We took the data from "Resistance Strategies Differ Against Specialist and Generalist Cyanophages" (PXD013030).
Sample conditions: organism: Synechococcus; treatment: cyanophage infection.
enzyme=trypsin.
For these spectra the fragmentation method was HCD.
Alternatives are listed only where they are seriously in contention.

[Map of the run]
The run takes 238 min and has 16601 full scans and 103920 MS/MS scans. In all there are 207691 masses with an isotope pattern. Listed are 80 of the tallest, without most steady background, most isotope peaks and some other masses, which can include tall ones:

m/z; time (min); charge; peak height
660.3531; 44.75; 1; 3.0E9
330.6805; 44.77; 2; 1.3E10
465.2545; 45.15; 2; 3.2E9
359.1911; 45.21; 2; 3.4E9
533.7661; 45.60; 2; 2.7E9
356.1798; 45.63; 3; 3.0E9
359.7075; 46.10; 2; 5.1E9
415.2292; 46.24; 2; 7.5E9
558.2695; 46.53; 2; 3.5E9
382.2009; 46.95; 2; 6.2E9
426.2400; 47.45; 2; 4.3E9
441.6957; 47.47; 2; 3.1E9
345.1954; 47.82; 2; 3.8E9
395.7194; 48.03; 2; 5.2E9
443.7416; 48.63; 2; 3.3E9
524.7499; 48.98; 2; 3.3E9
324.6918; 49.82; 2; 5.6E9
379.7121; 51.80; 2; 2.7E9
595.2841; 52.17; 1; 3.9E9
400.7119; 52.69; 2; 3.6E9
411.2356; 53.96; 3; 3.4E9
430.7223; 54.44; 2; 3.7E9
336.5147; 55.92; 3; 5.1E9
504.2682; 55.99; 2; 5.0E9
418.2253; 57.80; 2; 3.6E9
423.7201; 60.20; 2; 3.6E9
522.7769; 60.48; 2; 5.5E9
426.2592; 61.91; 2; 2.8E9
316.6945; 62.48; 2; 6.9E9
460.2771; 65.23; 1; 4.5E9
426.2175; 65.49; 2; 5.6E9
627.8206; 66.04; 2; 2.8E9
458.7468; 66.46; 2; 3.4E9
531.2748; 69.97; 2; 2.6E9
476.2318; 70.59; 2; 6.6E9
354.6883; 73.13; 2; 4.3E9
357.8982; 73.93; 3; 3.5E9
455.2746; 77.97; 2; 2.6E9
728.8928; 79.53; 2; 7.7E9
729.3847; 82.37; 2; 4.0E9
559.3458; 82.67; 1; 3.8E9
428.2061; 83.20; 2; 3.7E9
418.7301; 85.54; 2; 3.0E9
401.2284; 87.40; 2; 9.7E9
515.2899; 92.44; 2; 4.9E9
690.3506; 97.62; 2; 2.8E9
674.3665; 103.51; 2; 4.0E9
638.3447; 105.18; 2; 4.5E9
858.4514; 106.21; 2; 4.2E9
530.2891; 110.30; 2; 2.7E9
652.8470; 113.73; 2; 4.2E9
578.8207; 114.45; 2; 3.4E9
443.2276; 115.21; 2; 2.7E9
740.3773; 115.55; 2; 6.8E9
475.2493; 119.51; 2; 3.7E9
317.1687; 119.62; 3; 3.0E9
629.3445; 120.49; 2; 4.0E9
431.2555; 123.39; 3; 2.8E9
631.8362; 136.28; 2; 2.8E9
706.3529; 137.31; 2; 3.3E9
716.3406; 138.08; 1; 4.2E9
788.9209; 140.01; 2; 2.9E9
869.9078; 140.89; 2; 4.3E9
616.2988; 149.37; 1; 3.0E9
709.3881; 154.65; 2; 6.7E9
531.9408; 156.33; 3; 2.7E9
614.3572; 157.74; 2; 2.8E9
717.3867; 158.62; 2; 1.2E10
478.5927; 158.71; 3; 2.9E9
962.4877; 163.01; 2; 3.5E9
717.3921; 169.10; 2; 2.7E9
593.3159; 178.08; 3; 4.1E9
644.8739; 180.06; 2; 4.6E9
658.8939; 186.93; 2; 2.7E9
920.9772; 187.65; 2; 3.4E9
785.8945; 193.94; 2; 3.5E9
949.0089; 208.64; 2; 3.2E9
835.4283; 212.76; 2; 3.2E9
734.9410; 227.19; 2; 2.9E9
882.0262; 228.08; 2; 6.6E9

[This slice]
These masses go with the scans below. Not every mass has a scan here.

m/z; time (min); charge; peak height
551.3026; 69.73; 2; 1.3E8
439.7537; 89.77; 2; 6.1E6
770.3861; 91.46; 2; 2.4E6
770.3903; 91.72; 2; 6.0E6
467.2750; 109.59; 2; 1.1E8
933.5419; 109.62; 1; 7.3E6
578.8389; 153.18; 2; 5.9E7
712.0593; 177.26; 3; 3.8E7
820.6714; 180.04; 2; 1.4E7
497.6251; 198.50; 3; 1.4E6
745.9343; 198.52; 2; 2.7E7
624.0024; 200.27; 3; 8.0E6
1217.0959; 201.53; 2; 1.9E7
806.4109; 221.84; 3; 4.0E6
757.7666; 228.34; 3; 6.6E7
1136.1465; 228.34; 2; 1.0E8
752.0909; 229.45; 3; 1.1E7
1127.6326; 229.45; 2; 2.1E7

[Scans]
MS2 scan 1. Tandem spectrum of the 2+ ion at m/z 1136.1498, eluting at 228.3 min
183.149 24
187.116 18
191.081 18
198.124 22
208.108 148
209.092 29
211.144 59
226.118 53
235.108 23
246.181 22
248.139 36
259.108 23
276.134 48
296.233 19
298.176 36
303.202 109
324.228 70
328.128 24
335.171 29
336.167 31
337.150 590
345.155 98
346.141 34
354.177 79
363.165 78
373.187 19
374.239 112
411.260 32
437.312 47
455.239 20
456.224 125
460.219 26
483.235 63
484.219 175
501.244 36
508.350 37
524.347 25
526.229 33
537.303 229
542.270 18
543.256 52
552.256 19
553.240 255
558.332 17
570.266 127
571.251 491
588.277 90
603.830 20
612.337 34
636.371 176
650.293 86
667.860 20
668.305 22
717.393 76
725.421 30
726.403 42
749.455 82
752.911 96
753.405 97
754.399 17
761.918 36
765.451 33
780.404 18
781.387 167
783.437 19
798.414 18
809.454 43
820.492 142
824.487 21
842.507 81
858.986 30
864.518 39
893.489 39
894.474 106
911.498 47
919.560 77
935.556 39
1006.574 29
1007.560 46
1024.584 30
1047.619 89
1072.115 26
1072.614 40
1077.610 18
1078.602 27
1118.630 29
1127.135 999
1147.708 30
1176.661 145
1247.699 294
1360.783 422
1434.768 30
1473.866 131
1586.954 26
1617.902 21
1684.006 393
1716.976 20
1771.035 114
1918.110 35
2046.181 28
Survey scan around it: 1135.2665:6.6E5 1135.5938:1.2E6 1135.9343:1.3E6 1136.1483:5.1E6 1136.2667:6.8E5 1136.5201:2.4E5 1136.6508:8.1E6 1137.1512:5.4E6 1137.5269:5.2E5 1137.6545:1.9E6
Fragment matches: 246.18 = y2+ +VK | 303.20 = y3+ +G | 374.24 = y4+ +A | 537.30 = y5+ +Y | 636.37 = y6+ +V | 749.46 = y7+ +I | 820.49 = y8+ +A | 919.56 = y9+ +V | 1047.62 = y10+ +Q | 1176.66 = y11+ +E | 1247.70 = y12+ +A | 1360.78 = y13+ +L | 1473.87 = y14+ +I | 1586.95 = y15+ +L | 1684.01 = y16+ +P | 842.51 = y16++ | 1771.04 = y17+ +S | 1918.11 = y18+ +F | 1072.12 = y20++ +PQ | 226.12 = b2+ +QP | 354.18 = b3+ +Q | 501.24 = b4+ +F | 588.28 = b5+ +S | 798.41 = b7+ +PL | 911.50 = b8+ +I | 1024.58 = b9+ +L | 208.11 = b2-H2O+ | 209.09 = b2-NH3+ | 336.17 = b3-H2O+ | 337.15 = b3-NH3+ | 483.24 = b4-H2O+ | 484.22 = b4-NH3+ | 570.27 = b5-H2O+ | 571.25 = b5-NH3+ | 668.31 = b6-NH3+ | 780.40 = b7-H2O+ | 781.39 = b7-NH3+ | 893.49 = b8-H2O+ | 894.47 = b8-NH3+ | 1006.57 = b9-H2O+ | 1007.56 = b9-NH3+ | 1077.61 = b10-H2O+ | 1078.60 = b10-NH3+ | 1434.77 = b13-NH3+ | 1617.90 = b15-H2O+ | 1716.98 = b16-H2O+ | 198.12 = a2+ | 1127.14 = precursor-H2O++ | 183.15 = internal PL-CO | 211.14 = internal PL | 235.11 = internal FS | 248.14 = internal QF-CO | 276.13 = internal QF | 298.18 = internal SPL | 324.23 = internal PLI | 345.16 = internal QFS-H2O | 363.17 = internal QFS | 373.19 = internal PQF | 411.26 = internal SPLI | 437.31 = internal PLIL | 460.22 = internal PQFS | 508.35 = internal PLILA | 1072.61 = y20++ isotope
Best candidate: QPQFSPLILAEQVAIVYAGVK
Conf.: high, 90%

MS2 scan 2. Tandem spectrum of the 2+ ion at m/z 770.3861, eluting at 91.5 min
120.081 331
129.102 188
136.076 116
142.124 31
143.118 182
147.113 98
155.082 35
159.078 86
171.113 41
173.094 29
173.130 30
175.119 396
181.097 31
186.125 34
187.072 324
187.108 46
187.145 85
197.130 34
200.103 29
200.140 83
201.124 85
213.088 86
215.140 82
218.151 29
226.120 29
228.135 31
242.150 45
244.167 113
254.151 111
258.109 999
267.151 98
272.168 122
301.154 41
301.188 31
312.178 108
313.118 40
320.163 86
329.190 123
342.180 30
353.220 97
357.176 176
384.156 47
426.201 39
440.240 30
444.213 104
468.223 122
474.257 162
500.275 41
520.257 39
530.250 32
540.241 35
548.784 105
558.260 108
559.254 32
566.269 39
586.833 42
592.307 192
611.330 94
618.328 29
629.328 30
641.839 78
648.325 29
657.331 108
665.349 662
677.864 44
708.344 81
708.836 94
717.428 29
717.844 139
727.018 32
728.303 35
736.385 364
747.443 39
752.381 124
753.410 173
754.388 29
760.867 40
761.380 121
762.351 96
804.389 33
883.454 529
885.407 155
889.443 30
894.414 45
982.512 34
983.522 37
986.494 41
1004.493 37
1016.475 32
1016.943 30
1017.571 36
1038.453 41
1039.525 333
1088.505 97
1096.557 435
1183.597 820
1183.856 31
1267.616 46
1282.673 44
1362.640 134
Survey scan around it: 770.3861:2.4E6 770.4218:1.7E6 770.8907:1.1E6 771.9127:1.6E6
Fragment matches: 175.12 = y1+ +R | 312.18 = y2+ +H | 440.24 = y3+ +Q | 665.35 = y5+ +PQ | 736.39 = y6+ +A | 883.45 = y7+ +F | 982.51 = y8+ +V | 1039.53 = y9+ +G | 1096.56 = y10+ +G | 548.78 = y10++ | 1183.60 = y11+ +S | 592.31 = y11++ | 1282.67 = y12+ +V | 641.84 = y12++ | 187.07 = b2+ +DA | 258.11 = b3+ +A | 357.18 = b4+ +V | 444.21 = b5+ +S | 558.26 = b7+ +GG | 657.33 = b8+ +V | 804.39 = b9+ +F | 648.33 = y5-NH3+ | 426.20 = b5-H2O+ | 540.24 = b7-H2O+ | 159.08 = a2+ | 629.33 = a8+ | 761.38 = precursor-H2O++ | 143.12 = internal AV-CO | 171.11 = internal AV | 187.11 = internal VS | 226.12 = internal PQ | 242.15 = internal AAV | 301.15 = internal VSGG | 120.08 = imm(F) | 983.52 = y8+ isotope
Best candidate: DAAVSGGVFAPQQHR
Conf.: very high, 99%

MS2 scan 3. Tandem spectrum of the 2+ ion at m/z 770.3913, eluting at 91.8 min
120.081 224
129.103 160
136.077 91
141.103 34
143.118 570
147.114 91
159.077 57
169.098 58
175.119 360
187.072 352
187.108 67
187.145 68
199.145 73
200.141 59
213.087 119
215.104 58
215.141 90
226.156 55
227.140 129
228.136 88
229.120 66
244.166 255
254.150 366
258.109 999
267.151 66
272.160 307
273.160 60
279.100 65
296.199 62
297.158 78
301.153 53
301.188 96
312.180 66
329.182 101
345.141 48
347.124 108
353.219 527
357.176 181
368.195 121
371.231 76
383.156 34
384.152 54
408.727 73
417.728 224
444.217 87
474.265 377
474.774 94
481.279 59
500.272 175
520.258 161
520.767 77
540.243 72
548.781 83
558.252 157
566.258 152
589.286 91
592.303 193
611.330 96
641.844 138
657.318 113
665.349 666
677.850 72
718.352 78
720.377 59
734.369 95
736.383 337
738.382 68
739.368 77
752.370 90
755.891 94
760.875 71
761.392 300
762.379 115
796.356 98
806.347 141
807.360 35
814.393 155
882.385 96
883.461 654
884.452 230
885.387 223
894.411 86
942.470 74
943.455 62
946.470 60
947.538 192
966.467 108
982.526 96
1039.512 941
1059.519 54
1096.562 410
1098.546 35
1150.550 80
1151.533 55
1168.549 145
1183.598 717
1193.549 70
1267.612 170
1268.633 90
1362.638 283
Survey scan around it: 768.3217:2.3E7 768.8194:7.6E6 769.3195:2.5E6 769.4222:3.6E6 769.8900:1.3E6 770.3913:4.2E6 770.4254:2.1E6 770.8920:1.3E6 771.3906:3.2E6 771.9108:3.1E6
The same precursor as scan 2 and at about the same time. Recurring here: that scan's y6+, y7+, y8+, y10+, y10++, y11+, y11++ and y12++.
Fragment matches: 175.12 = y1+ +R | 312.18 = y2+ +H | 665.35 = y5+ +PQQ | 736.38 = y6+ +A | 883.46 = y7+ +F | 982.53 = y8+ +V | 1096.56 = y10+ +GG | 548.78 = y10++ | 1183.60 = y11+ +S | 592.30 = y11++ | 641.84 = y12++ +V | 187.07 = b2+ +DA | 258.11 = b3+ +A | 357.18 = b4+ +V | 444.22 = b5+ +S | 558.25 = b7+ +GG | 657.32 = b8+ +V | 540.24 = b7-H2O+ | 159.08 = a2+ | 329.18 = a4+ | 761.39 = precursor-H2O++ | 297.16 = internal APQ | 301.15 = internal VSGG | 120.08 = imm(F)
Best candidate: DAAVSGGVFAPQQHR
Conf.: very high, 99%

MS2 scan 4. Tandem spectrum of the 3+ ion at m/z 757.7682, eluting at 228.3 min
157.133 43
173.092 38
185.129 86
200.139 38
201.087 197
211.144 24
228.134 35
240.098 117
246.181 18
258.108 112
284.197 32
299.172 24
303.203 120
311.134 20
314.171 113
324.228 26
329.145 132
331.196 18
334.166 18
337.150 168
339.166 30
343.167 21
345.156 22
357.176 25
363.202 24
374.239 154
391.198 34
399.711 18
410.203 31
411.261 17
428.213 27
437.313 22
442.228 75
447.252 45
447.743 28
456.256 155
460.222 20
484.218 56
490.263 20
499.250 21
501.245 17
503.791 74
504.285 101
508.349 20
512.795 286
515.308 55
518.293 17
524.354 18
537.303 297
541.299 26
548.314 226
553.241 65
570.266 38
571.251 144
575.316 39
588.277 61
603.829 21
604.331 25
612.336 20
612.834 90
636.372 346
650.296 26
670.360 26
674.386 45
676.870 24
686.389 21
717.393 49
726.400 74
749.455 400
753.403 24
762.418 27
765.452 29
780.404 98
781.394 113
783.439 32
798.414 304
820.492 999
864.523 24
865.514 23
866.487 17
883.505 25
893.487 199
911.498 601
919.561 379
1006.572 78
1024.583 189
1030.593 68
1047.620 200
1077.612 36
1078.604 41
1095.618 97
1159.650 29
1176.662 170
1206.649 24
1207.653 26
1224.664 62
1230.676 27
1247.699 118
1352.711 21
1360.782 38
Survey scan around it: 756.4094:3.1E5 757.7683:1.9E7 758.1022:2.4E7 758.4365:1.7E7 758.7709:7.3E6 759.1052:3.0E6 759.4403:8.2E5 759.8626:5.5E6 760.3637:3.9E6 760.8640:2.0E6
The same neutral mass as scan 1, in a different charge state and at about the same time. Shared peaks include that scan's y6+, y7+, y8+, y9+, y10+, y11+, y12+ and y13+.
Fragment matches: 246.18 = y2+ +VK | 303.20 = y3+ +G | 374.24 = y4+ +A | 537.30 = y5+ +Y | 636.37 = y6+ +V | 749.46 = y7+ +I | 820.49 = y8+ +A | 919.56 = y9+ +V | 1047.62 = y10+ +Q | 1176.66 = y11+ +E | 1247.70 = y12+ +A | 1360.78 = y13+ +L | 501.25 = b4+ | 588.28 = b5+ +S | 798.41 = b7+ +PL | 911.50 = b8+ +I | 1024.58 = b9+ +L | 1095.62 = b10+ +A | 1224.66 = b11+ +E | 1352.71 = b12+ +Q | 1030.59 = y10-NH3+ | 1230.68 = y12-NH3+ | 337.15 = b3-NH3+ | 484.22 = b4-NH3+ | 570.27 = b5-H2O+ | 571.25 = b5-NH3+ | 780.40 = b7-H2O+ | 781.39 = b7-NH3+ | 893.49 = b8-H2O+ | 1006.57 = b9-H2O+ | 1077.61 = b10-H2O+ | 1206.65 = b11-H2O+ | 883.51 = a8+ | 157.13 = internal LA-CO | 173.09 = internal AE-CO | 185.13 = internal LA | 200.14 = internal QV-CO | 201.09 = internal AE | 211.14 = internal PL | 228.13 = internal QV | 240.10 = internal EQ-H2O | 258.11 = internal EQ | 284.20 = internal VAI | 299.17 = internal QVA | 311.13 = internal AEQ-H2O | 314.17 = internal LAE | 324.23 = internal PLI | 329.15 = internal AEQ | 339.17 = internal EQV-H2O | 357.18 = internal EQV | 391.20 = internal VYAG | 411.26 = internal SPLI | 428.21 = internal AEQV | 437.31 = internal PLIL | 442.23 = internal LAEQ | 460.22 = internal PQFS | 508.35 = internal PLILA | 670.36 = internal PQFSPL | 1207.65 = b11-H2O+ isotope
Best candidate: QPQFSPLILAEQVAIVYAGVK
Conf.: high, 90%

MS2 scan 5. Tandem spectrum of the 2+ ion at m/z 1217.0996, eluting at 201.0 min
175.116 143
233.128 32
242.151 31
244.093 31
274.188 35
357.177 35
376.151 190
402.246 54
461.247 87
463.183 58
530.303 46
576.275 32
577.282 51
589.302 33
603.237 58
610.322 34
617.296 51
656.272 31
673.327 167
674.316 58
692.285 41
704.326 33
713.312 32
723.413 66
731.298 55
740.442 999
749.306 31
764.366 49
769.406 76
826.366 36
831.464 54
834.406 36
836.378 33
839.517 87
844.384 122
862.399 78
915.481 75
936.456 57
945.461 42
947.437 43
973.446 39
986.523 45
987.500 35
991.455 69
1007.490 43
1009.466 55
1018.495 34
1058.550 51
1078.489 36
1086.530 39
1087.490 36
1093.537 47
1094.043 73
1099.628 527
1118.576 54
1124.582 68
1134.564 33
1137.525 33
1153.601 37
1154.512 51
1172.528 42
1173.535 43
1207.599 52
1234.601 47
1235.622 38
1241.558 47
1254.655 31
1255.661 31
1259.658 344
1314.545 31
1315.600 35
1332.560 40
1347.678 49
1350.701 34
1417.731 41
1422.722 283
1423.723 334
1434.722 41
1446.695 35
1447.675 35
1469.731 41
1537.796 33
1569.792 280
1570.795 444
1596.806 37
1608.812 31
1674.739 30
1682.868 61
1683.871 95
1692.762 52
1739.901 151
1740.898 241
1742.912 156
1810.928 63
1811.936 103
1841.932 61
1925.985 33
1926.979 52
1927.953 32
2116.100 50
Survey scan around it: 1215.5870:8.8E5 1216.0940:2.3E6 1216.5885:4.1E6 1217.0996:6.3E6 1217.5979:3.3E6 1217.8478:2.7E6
Fragment matches: 577.28 = y5+ | 915.48 = y8+ +PQI | 986.52 = y9+ +A | 1234.60 = y11+ +TM[Oxidation] | 1347.68 = y12+ +L | 244.09 = b2+ +DQ | 357.18 = b3+ +I | 1086.53 = b9+ | 1447.68 = b12+ +LTM[Oxidation]
Best candidate: DQIQM[Oxidation]VQQVLTM[Oxidation]APQISDDLK
Conf.: high, 90%

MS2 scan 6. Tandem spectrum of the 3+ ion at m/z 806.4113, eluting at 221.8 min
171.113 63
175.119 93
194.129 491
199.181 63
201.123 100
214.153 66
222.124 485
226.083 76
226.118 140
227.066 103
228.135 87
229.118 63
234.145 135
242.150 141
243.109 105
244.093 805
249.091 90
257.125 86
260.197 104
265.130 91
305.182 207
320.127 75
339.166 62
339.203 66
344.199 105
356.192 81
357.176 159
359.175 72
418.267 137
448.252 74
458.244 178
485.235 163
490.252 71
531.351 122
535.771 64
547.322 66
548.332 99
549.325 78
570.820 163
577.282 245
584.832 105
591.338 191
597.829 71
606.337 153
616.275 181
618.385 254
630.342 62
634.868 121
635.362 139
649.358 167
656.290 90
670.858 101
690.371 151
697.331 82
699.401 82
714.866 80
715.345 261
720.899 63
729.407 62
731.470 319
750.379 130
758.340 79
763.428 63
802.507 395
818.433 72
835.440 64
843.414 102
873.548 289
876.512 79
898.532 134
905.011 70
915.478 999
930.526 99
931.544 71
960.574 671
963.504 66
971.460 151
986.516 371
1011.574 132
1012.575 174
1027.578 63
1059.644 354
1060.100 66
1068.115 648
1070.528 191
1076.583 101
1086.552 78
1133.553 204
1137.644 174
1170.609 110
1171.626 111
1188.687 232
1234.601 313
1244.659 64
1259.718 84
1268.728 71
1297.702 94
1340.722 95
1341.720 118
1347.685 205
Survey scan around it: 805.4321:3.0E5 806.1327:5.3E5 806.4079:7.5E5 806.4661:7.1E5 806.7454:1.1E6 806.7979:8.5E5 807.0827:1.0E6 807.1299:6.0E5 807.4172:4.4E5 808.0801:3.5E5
Against scan 5, this peptide measures about 15.97 Da lighter. Recurring here: scan 5's b2+, b3+, y5+, y8+, y9+, y11+ and y12+.
Fragment matches: 260.20 = y2+ +LK | 490.25 = y4+ +DD | 577.28 = y5+ +S | 690.37 = y6+ +I | 818.43 = y7+ +Q | 915.48 = y8+ +P | 458.24 = y8++ | 986.52 = y9+ +A | 1133.55 = y10+ +M[Oxidation] | 1234.60 = y11+ +T | 1347.69 = y12+ +L | 244.09 = b2+ +DQ | 357.18 = b3+ +I | 485.24 = b4+ +Q | 616.28 = b5+ +M | 715.35 = b6+ +V | 843.41 = b7+ +Q | 971.46 = b8+ +Q | 1070.53 = b9+ +V | 1170.61 = y11-CH4SO+ | 714.87 = y13-H2O++ | 226.08 = b2-H2O+ | 227.07 = b2-NH3+ | 339.17 = b3-H2O+ | 697.33 = b6-H2O+ | 320.13 = internal TM[Oxidation]A | 339.20 = internal PQI | 356.19 = internal VQQ | 359.18 = internal QMV | 656.29 = internal PQISDD
Best candidate: DQIQMVQQVLTM[Oxidation]APQISDDLK
Conf.: very high, 99%

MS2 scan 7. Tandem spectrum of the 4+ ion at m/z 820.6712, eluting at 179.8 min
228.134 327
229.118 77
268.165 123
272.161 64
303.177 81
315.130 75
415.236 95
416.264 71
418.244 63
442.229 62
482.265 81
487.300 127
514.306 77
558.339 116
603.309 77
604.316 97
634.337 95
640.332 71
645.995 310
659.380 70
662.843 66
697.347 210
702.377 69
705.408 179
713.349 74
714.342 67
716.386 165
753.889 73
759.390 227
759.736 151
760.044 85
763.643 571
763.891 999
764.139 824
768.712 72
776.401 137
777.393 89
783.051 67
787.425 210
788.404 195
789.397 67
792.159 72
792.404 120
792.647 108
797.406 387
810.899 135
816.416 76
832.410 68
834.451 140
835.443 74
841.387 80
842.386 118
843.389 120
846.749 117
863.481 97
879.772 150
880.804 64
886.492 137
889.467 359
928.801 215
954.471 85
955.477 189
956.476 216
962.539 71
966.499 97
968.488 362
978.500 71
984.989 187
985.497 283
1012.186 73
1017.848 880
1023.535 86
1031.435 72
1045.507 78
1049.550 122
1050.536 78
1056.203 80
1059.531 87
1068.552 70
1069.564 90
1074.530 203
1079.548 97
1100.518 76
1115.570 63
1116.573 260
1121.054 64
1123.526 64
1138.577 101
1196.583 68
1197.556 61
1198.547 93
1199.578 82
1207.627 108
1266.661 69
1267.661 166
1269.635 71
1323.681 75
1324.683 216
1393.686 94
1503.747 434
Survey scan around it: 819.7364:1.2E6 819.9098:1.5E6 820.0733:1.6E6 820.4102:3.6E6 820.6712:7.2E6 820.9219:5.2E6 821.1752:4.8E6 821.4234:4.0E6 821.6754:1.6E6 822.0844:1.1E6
Fragment matches: 303.18 = y3+ +GAR | 416.26 = y4+ +I | 487.30 = y5+ +A | 558.34 = y6+ +A | 705.41 = y7+ +F | 834.45 = y8+ +E | 962.54 = y9+ +K | 968.49 = y17++ | 646.00 = y17+++ | 1074.53 = y19++ +PD | 1138.58 = y20++ +K | 759.39 = y20+++ | 1269.64 = y22++ +FD | 846.75 = y22+++ | 879.77 = y23+++ +V | 928.80 = y24+++ +F | 966.50 = y25+++ +L | 985.50 = y26+++ +G | 1017.85 = y27+++ +P | 763.64 = y27++++ | 228.13 = b2+ +IN | 268.17 = internal PGL | 415.24 = internal PGLF | 514.31 = internal PGLFV | 763.89 = y27++++ isotope | 764.14 = y27++++ 2nd isotope
Best candidate: INPGLFVFDKPDPNRQEFSDKEFAAIGAR with an M+1 precursor
Conf.: moderate, 75%
Also possible: IN[Deamidated]PGLFVFDKPDPNRQEFSDKEFAAIGAR (very low, 20%)
A deamidated peptide is hard to tell from a heavier isotope of the unmodified one.

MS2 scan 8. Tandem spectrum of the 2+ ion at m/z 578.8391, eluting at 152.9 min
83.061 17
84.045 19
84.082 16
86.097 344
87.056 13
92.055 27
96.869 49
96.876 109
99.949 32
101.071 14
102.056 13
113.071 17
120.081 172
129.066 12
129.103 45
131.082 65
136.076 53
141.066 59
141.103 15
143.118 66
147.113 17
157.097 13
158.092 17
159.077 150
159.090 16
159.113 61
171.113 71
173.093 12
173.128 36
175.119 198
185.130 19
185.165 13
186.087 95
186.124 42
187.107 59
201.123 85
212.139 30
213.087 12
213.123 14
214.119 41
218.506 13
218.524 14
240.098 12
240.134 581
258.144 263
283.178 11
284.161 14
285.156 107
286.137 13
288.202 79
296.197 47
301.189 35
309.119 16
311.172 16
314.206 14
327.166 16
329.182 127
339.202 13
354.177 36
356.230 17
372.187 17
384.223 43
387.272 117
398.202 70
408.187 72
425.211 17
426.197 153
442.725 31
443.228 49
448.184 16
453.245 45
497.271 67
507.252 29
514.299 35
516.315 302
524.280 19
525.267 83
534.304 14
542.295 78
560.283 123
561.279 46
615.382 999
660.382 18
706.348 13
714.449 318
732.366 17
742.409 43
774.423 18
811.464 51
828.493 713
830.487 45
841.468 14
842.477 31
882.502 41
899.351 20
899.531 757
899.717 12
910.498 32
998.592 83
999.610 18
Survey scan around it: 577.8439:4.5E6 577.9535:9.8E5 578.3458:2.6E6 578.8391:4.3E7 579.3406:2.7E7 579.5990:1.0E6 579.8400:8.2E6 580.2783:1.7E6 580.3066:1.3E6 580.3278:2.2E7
Fragment matches: 175.12 = y1+ +R | 288.20 = y2+ +L | 387.27 = y3+ +V | 516.32 = y4+ +E | 615.38 = y5+ +V | 714.45 = y6+ +V | 828.49 = y7+ +N | 899.53 = y8+ +A | 998.59 = y9+ +V | 159.08 = b2+ +AS | 258.14 = b3+ +V | 329.18 = b4+ +A | 443.23 = b5+ +N | 542.30 = b6+ +V | 158.09 = y1-NH3+ | 811.46 = y7-NH3+ | 882.50 = y8-NH3+ | 141.07 = b2-H2O+ | 240.13 = b3-H2O+ | 311.17 = b4-H2O+ | 425.21 = b5-H2O+ | 426.20 = b5-NH3+ | 524.28 = b6-H2O+ | 525.27 = b6-NH3+ | 131.08 = a2+ | 301.19 = a4+ | 514.30 = a6+ | 143.12 = internal VA-CO | 159.11 = internal SV-CO | 171.11 = internal VA | 186.09 = internal AN | 186.12 = internal NV-CO | 187.11 = internal SV | 214.12 = internal NV | 285.16 = internal VAN | 372.19 = internal SVAN | 384.22 = internal VANV | 84.05 = imm(E-H2O) | 86.10 = imm(L/I) | 87.06 = imm(N) | 102.06 = imm(E)
Best candidate: ASVANVVEVLR
Conf.: very high, 99%

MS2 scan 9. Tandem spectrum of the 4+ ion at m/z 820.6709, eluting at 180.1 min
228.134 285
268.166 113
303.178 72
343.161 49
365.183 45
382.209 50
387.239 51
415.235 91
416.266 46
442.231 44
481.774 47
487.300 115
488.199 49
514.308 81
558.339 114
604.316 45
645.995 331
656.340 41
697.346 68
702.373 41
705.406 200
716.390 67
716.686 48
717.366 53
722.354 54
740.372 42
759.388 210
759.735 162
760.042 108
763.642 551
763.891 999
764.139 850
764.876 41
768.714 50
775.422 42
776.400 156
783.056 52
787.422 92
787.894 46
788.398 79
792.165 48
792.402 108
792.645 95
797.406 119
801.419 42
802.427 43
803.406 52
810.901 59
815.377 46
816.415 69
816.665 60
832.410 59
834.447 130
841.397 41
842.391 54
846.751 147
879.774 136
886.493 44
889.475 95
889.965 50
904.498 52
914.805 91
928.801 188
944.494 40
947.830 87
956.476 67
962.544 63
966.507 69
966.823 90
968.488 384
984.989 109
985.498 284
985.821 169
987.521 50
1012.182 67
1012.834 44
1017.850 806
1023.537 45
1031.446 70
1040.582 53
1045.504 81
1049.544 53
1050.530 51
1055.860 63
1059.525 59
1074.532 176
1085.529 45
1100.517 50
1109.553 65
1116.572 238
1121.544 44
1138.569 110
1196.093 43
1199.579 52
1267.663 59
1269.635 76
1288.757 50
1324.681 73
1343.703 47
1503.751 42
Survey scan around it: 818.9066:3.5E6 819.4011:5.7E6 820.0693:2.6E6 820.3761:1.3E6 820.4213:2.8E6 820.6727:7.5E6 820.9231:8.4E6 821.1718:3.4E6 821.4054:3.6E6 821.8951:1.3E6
Fragment matches: 303.18 = y3+ +GAR | 416.27 = y4+ +I | 487.30 = y5+ +A | 558.34 = y6+ +A | 705.41 = y7+ +F | 834.45 = y8+ +E | 962.54 = y9+ +K | 481.77 = y9++ | 656.34 = y12++ +FSD | 968.49 = y17++ | 646.00 = y17+++ | 1074.53 = y19++ +PD | 716.69 = y19+++ | 1138.57 = y20++ +K | 759.39 = y20+++ | 1196.09 = y21++ +D | 1269.64 = y22++ +F | 846.75 = y22+++ | 879.77 = y23+++ +V | 928.80 = y24+++ +F | 985.50 = y26+++ +GL | 1017.85 = y27+++ +P | 763.64 = y27++++ | 1055.86 = y28+++ +N | 228.13 = b2+ +IN | 382.21 = b4+ +PG | 1343.70 = b12+ | 365.18 = b4-NH3+ | 268.17 = internal PGL | 415.24 = internal PGLF | 763.89 = y27++++ isotope | 764.14 = y27++++ 2nd isotope
Best candidate: INPGLFVFDKPDPNRQEFSDKEFAAIGAR with an M+1 precursor
Conf.: very high, 99%

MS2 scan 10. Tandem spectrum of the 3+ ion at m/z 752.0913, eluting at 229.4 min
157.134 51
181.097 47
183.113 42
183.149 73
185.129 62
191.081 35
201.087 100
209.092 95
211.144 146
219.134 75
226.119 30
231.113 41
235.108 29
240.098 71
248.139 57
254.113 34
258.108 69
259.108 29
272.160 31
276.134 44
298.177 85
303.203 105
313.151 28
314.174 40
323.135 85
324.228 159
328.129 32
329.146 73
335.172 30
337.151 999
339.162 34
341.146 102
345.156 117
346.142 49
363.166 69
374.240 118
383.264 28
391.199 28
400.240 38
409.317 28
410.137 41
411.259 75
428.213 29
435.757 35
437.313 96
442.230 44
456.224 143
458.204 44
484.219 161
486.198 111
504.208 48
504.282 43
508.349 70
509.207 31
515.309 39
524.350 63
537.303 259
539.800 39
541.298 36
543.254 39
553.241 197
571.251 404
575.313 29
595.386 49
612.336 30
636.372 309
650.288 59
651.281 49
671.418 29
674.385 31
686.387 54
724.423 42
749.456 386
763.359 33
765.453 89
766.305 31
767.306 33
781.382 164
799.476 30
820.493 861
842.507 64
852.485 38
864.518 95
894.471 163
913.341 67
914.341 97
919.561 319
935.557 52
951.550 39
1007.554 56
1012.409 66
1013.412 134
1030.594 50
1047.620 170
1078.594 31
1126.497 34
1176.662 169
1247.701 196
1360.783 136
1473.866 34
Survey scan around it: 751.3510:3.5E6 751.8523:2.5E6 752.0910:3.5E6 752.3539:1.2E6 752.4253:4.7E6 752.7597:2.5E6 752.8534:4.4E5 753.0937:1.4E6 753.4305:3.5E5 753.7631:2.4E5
Against scan 4, the neutral mass is about 17.03 Da lighter. Shared peaks include that scan's y6+, y7+, y8+, y9+, y10+, y11+, y12+ and y13+. Shifted by that mass: scan 4's b4+ to 484.22, b5+ to 571.25, b7+ to 781.38, b8+ to 894.47, b9+ to 1007.55.
Fragment matches: 303.20 = y3+ +GVK | 374.24 = y4+ +A | 537.30 = y5+ +Y | 636.37 = y6+ +V | 749.46 = y7+ +I | 820.49 = y8+ +A | 919.56 = y9+ +V | 1047.62 = y10+ +Q | 1176.66 = y11+ +E | 1247.70 = y12+ +A | 1360.78 = y13+ +L | 1473.87 = y14+ +I | 842.51 = y16++ +PL | 209.09 = b2+ +[Gln->pyro-Glu]-QP | 337.15 = b3+ +Q | 484.22 = b4+ +F | 571.25 = b5+ +S | 781.38 = b7+ +PL | 894.47 = b8+ +I | 1007.55 = b9+ +L | 1078.59 = b10+ +A | 1030.59 = y10-NH3+ | 191.08 = b2-H2O+ | 553.24 = b5-H2O+ | 650.29 = b6-H2O+ | 651.28 = b6-NH3+ | 181.10 = a2+ | 456.22 = a4+ | 543.25 = a5+ | 157.13 = internal LA-CO | 183.15 = internal PL-CO | 185.13 = internal LA | 201.09 = internal AE | 211.14 = internal PL | 226.12 = internal PQ | 235.11 = internal FS | 240.10 = internal EQ-H2O | 248.14 = internal QF-CO | 258.11 = internal EQ | 276.13 = internal QF | 298.18 = internal SPL | 324.23 = internal PLI | 329.15 = internal AEQ | 345.16 = internal QFS-H2O | 363.17 = internal QFS | 383.26 = internal VAIV | 391.20 = internal VYAG | 411.26 = internal SPLI | 428.21 = internal AEQV | 437.31 = internal PLIL | 442.23 = internal LAEQ | 508.35 = internal PLILA
Best candidate: [Gln->pyro-Glu]-QPQFSPLILAEQVAIVYAGVK
Conf.: very high, 99%

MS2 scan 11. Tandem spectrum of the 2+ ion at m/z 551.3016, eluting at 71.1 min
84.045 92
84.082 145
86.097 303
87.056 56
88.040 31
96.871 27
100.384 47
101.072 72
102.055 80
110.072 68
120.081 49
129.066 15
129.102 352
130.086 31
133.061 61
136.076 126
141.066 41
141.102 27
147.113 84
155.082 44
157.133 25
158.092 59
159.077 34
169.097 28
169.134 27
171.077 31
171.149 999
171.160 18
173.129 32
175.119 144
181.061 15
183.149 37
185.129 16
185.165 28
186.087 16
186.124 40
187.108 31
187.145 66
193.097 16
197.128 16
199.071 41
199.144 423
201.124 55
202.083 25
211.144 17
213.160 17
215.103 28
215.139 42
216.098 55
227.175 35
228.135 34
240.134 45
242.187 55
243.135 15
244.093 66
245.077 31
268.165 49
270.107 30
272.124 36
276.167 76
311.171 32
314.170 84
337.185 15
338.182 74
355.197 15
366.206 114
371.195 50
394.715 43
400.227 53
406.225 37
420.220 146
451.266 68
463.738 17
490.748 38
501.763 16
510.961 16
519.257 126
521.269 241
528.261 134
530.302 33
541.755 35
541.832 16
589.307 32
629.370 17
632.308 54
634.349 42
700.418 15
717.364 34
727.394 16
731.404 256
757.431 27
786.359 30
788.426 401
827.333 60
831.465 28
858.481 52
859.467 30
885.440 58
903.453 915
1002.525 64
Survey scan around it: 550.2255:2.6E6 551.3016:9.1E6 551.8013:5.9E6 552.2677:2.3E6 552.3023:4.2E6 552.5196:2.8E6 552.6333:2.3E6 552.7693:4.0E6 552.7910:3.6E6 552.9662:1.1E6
Fragment matches: 175.12 = y1+ +R | 276.17 = y2+ +T | 420.22 = y4+ +GS | 521.27 = y5+ +T | 634.35 = y6+ +I | 731.40 = y7+ +P | 366.21 = y7++ | 788.43 = y8+ +G | 394.72 = y8++ | 903.45 = y9+ +D | 1002.53 = y10+ +V | 501.76 = y10++ | 199.14 = b2+ +VV | 314.17 = b3+ +D | 371.20 = b4+ +G | 158.09 = y1-NH3+ | 885.44 = y9-H2O+ | 171.15 = a2+ | 141.07 = internal TG-H2O | 155.08 = internal GP | 159.08 = internal TG | 183.15 = internal PI-CO | 187.11 = internal VD-CO | 187.15 = internal IT-CO | 197.13 = internal IT-H2O | 211.14 = internal PI | 215.10 = internal VD | 215.14 = internal IT | 268.17 = internal GPI | 270.11 = internal DGP | 272.12 = internal VDG | 86.10 = imm(L/I) | 88.04 = imm(D)
Best candidate: VVDGPITGSTR
Conf.: very high, 99%

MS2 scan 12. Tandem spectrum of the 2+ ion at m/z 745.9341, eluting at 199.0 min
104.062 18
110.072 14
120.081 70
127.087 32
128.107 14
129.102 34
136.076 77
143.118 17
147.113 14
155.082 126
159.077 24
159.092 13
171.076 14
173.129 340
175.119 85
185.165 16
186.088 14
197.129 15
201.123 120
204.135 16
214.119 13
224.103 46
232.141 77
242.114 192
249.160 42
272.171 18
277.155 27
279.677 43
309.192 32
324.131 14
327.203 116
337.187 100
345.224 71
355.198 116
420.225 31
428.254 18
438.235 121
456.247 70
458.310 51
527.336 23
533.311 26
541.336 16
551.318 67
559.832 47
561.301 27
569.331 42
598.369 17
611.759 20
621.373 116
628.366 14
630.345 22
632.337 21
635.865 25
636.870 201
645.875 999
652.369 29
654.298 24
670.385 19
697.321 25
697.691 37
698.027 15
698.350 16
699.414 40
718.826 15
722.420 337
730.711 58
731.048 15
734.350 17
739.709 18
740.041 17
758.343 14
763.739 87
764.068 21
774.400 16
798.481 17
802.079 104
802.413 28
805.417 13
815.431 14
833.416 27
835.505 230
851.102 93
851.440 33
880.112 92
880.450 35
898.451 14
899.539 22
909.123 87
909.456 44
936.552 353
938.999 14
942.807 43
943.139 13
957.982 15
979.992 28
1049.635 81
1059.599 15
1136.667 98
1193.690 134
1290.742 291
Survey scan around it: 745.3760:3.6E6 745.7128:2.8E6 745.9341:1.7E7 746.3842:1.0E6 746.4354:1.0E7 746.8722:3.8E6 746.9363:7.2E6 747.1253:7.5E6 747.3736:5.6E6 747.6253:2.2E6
Fragment matches: 175.12 = y1+ +R | 232.14 = y2+ +G | 345.22 = y3+ +L | 458.31 = y4+ +I | 621.37 = y5+ +Y | 722.42 = y6+ +T | 835.51 = y7+ +I | 936.55 = y8+ +T | 1049.64 = y9+ +L | 1136.67 = y10+ +S | 1193.69 = y11+ +G | 1290.74 = y12+ +P | 645.88 = y12++ | 201.12 = b2+ +TV | 355.20 = b4+ +PG | 559.83 = y10-H2O++ | 636.87 = y12-H2O++ | 337.19 = b4-H2O+ | 173.13 = a2+ | 327.20 = a4+ | 127.09 = internal PG-CO | 155.08 = internal PG | 197.13 = internal VP | 224.10 = internal PGS-H2O | 242.11 = internal PGS | 249.16 = internal YI-CO | 277.16 = internal YI | 456.25 = internal PGSLT | 569.33 = internal PGSLTI | 136.08 = imm(Y)
Best candidate: TVPGSLTITYILGR
Conf.: very high, 99%

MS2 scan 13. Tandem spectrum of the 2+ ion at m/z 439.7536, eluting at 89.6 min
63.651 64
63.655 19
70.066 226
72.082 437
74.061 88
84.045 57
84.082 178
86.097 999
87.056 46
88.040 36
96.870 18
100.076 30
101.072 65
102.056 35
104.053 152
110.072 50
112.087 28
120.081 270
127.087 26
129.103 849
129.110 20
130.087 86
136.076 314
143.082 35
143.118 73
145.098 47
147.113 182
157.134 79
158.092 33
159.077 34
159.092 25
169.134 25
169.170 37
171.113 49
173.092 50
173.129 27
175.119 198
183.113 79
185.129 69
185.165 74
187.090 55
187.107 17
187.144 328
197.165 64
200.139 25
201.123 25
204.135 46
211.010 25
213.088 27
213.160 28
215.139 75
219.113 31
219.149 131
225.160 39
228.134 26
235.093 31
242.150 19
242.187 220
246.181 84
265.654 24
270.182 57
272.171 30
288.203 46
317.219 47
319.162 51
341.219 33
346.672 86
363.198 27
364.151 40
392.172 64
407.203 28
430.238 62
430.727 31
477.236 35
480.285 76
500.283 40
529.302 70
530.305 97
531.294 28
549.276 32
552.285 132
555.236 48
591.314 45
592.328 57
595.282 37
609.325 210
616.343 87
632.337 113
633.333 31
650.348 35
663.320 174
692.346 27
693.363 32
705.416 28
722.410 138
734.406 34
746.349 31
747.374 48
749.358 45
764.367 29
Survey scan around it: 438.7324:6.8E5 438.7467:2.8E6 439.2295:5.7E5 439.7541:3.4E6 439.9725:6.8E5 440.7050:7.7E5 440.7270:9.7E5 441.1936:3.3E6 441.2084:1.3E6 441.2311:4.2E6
Fragment matches: 147.11 = y1+ +K | 246.18 = y2+ +V | 317.22 = y3+ +A | 480.29 = y4+ +Y | 609.33 = y5+ +E | 722.41 = y6+ +L | 270.18 = b2+ +[Carbamidomethyl]-VL | 130.09 = y1-NH3+ | 591.31 = y5-H2O+ | 129.10 = a1+ | 242.19 = a2+ | 143.12 = internal AV-CO | 171.11 = internal AV | 364.15 = internal EYA | 477.24 = internal LEYA | 72.08 = imm(V) | 84.05 = imm(E-H2O) | 84.08 = imm(K-NH3) | 86.10 = imm(L/I) | 102.06 = imm(E) | 136.08 = imm(Y)
Best candidate: [Carbamidomethyl]-VLEYAVK
Conf.: moderate, 70%

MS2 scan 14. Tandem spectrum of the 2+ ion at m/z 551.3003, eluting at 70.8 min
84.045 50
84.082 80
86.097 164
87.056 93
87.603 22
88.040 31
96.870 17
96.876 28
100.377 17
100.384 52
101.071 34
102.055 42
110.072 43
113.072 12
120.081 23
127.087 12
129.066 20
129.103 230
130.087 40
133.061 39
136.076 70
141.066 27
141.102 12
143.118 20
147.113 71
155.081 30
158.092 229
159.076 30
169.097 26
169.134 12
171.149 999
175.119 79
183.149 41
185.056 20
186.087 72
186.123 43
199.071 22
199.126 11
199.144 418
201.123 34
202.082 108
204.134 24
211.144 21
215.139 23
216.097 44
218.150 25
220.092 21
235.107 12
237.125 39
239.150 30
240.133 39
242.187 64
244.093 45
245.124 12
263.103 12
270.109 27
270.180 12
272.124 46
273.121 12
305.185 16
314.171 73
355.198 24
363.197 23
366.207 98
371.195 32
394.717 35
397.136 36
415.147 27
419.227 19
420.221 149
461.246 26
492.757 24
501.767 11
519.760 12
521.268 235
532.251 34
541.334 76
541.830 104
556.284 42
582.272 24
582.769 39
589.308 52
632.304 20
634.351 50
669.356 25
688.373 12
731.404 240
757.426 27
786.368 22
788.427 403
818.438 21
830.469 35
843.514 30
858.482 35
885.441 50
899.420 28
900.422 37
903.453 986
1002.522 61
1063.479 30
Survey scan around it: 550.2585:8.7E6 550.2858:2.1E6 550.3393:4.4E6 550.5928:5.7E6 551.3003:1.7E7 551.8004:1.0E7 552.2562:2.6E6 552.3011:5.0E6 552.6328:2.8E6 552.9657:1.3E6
The same precursor as scan 11 and at about the same time. Shared peaks include scan 11's y6+, y7+, y7++, y8+, y8++, y9+, y10+ and y10++.
Fragment matches: 175.12 = y1+ +R | 363.20 = y3+ +ST | 420.22 = y4+ +G | 521.27 = y5+ +T | 634.35 = y6+ +I | 731.40 = y7+ +P | 366.21 = y7++ | 788.43 = y8+ +G | 394.72 = y8++ | 903.45 = y9+ +D | 1002.52 = y10+ +V | 501.77 = y10++ | 199.14 = b2+ +VV | 314.17 = b3+ +D | 371.20 = b4+ +G | 158.09 = y1-NH3+ | 885.44 = y9-H2O+ | 492.76 = y10-H2O++ | 171.15 = a2+ | 127.09 = internal GP-CO | 141.07 = internal TG-H2O | 155.08 = internal GP | 159.08 = internal TG | 183.15 = internal PI-CO | 211.14 = internal PI | 215.14 = internal IT | 270.11 = internal DGP | 272.12 = internal VDG | 86.10 = imm(L/I) | 88.04 = imm(D)
Best candidate: VVDGPITGSTR
Conf.: very high, 99%

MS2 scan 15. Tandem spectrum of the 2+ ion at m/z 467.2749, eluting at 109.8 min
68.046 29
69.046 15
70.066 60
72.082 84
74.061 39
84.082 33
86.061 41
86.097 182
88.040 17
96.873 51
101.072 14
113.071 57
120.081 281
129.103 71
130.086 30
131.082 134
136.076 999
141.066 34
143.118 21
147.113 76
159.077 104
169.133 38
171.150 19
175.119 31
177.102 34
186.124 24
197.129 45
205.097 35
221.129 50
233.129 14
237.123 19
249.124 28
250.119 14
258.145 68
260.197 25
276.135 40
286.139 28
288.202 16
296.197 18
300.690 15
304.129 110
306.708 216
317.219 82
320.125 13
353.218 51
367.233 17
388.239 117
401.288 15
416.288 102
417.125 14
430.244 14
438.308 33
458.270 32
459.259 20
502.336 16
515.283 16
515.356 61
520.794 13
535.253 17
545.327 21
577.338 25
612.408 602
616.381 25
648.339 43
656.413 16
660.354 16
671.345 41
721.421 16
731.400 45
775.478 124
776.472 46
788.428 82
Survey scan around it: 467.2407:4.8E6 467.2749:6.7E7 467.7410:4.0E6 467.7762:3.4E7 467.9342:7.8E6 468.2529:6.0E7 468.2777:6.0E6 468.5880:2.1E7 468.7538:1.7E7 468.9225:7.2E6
Fragment matches: 147.11 = y1+ +K | 260.20 = y2+ +L | 317.22 = y3+ +G | 416.29 = y4+ +V | 515.36 = y5+ +V | 612.41 = y6+ +P | 306.71 = y6++ | 775.48 = y7+ +Y | 388.24 = y7++ | 159.08 = b2+ +GT | 129.10 = y1-H2O+ | 130.09 = y1-NH3+ | 141.07 = b2-H2O+ | 304.13 = b3-H2O+ | 131.08 = a2+ | 458.27 = precursor-H2O++ | 169.13 = internal PV-CO | 197.13 = internal PV | 296.20 = internal PVV | 353.22 = internal PVVG | 459.26 = internal YPVV | 70.07 = imm(P) | 72.08 = imm(V) | 74.06 = imm(T) | 84.08 = imm(K-NH3) | 86.10 = imm(L/I) | 136.08 = imm(Y)
Best candidate: GTYPVVGLK
Conf.: very high, 99%

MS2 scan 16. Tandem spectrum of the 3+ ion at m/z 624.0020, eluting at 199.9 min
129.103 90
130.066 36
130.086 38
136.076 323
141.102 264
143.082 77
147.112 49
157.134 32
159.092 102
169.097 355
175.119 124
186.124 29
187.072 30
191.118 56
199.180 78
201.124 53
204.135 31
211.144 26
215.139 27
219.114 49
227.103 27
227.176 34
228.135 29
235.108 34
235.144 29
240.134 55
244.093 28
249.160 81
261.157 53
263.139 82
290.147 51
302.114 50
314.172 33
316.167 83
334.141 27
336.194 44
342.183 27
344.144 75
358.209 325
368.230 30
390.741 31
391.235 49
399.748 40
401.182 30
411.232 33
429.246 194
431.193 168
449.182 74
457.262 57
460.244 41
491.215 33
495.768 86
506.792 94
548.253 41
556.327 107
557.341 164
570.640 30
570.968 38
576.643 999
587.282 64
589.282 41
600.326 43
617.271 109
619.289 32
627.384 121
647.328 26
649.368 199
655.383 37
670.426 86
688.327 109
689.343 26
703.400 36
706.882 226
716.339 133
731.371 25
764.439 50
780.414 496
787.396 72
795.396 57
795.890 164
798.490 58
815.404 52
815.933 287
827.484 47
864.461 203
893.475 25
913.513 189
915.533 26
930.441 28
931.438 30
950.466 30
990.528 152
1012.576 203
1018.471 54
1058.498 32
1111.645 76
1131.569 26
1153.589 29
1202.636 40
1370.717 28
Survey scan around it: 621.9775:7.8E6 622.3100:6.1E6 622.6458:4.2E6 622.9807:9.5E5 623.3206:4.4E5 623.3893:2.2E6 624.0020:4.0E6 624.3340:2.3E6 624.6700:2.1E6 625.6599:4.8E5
Fragment matches: 147.11 = y1+ +K | 204.14 = y2+ +G | 261.16 = y3+ +G | 358.21 = y4+ +P | 429.25 = y5+ +A | 557.34 = y6+ +K | 670.43 = y7+ +L | 798.49 = y8+ +Q | 399.75 = y8++ | 913.51 = y9+ +D | 457.26 = y9++ | 1012.58 = y10+ +V | 506.79 = y10++ | 1111.65 = y11+ +V | 556.33 = y11++ | 649.37 = y12++ +W | 706.88 = y13++ +D | 780.41 = y14++ +F | 815.93 = y15++ +A | 864.46 = y16++ +P | 576.64 = y16+++ | 600.33 = y17+++ +A | 143.08 = b2+ +AA | 240.13 = b3+ +P | 129.10 = y1-H2O+ | 130.09 = y1-NH3+ | 186.12 = y2-H2O+ | 391.24 = y8-NH3++ | 314.17 = internal VVD | 316.17 = internal PAF | 334.14 = internal AFD | 401.18 = internal DWV | 431.19 = internal PAFD | 449.18 = internal FDW | 548.25 = internal FDWV | 617.27 = internal PAFDW | 716.34 = internal PAFDWV | 159.09 = imm(W)
Best candidate: AAPAFDWVVDQLKAPGGK
Conf.: very high, 99%

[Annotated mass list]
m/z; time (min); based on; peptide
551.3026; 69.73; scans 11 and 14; VVDGPITGSTR
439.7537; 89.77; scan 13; [Carbamidomethyl]-VLEYAVK (uncertain)
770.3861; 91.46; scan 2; DAAVSGGVFAPQQHR
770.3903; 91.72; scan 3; DAAVSGGVFAPQQHR
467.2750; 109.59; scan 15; GTYPVVGLK
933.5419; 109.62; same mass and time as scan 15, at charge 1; GTYPVVGLK
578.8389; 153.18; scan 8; ASVANVVEVLR
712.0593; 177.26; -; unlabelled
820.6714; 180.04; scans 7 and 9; INPGLFVFDKPDPNRQEFSDKEFAAIGAR with an M+1 precursor
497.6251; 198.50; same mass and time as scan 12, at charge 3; TVPGSLTITYILGR
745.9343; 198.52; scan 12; TVPGSLTITYILGR
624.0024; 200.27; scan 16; AAPAFDWVVDQLKAPGGK
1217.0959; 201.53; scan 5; DQIQM[Oxidation]VQQVLTM[Oxidation]APQISDDLK
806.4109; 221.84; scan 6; DQIQMVQQVLTM[Oxidation]APQISDDLK
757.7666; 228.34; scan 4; QPQFSPLILAEQVAIVYAGVK
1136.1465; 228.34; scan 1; QPQFSPLILAEQVAIVYAGVK
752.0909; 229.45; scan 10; [Gln->pyro-Glu]-QPQFSPLILAEQVAIVYAGVK
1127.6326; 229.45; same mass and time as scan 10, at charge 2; [Gln->pyro-Glu]-QPQFSPLILAEQVAIVYAGVK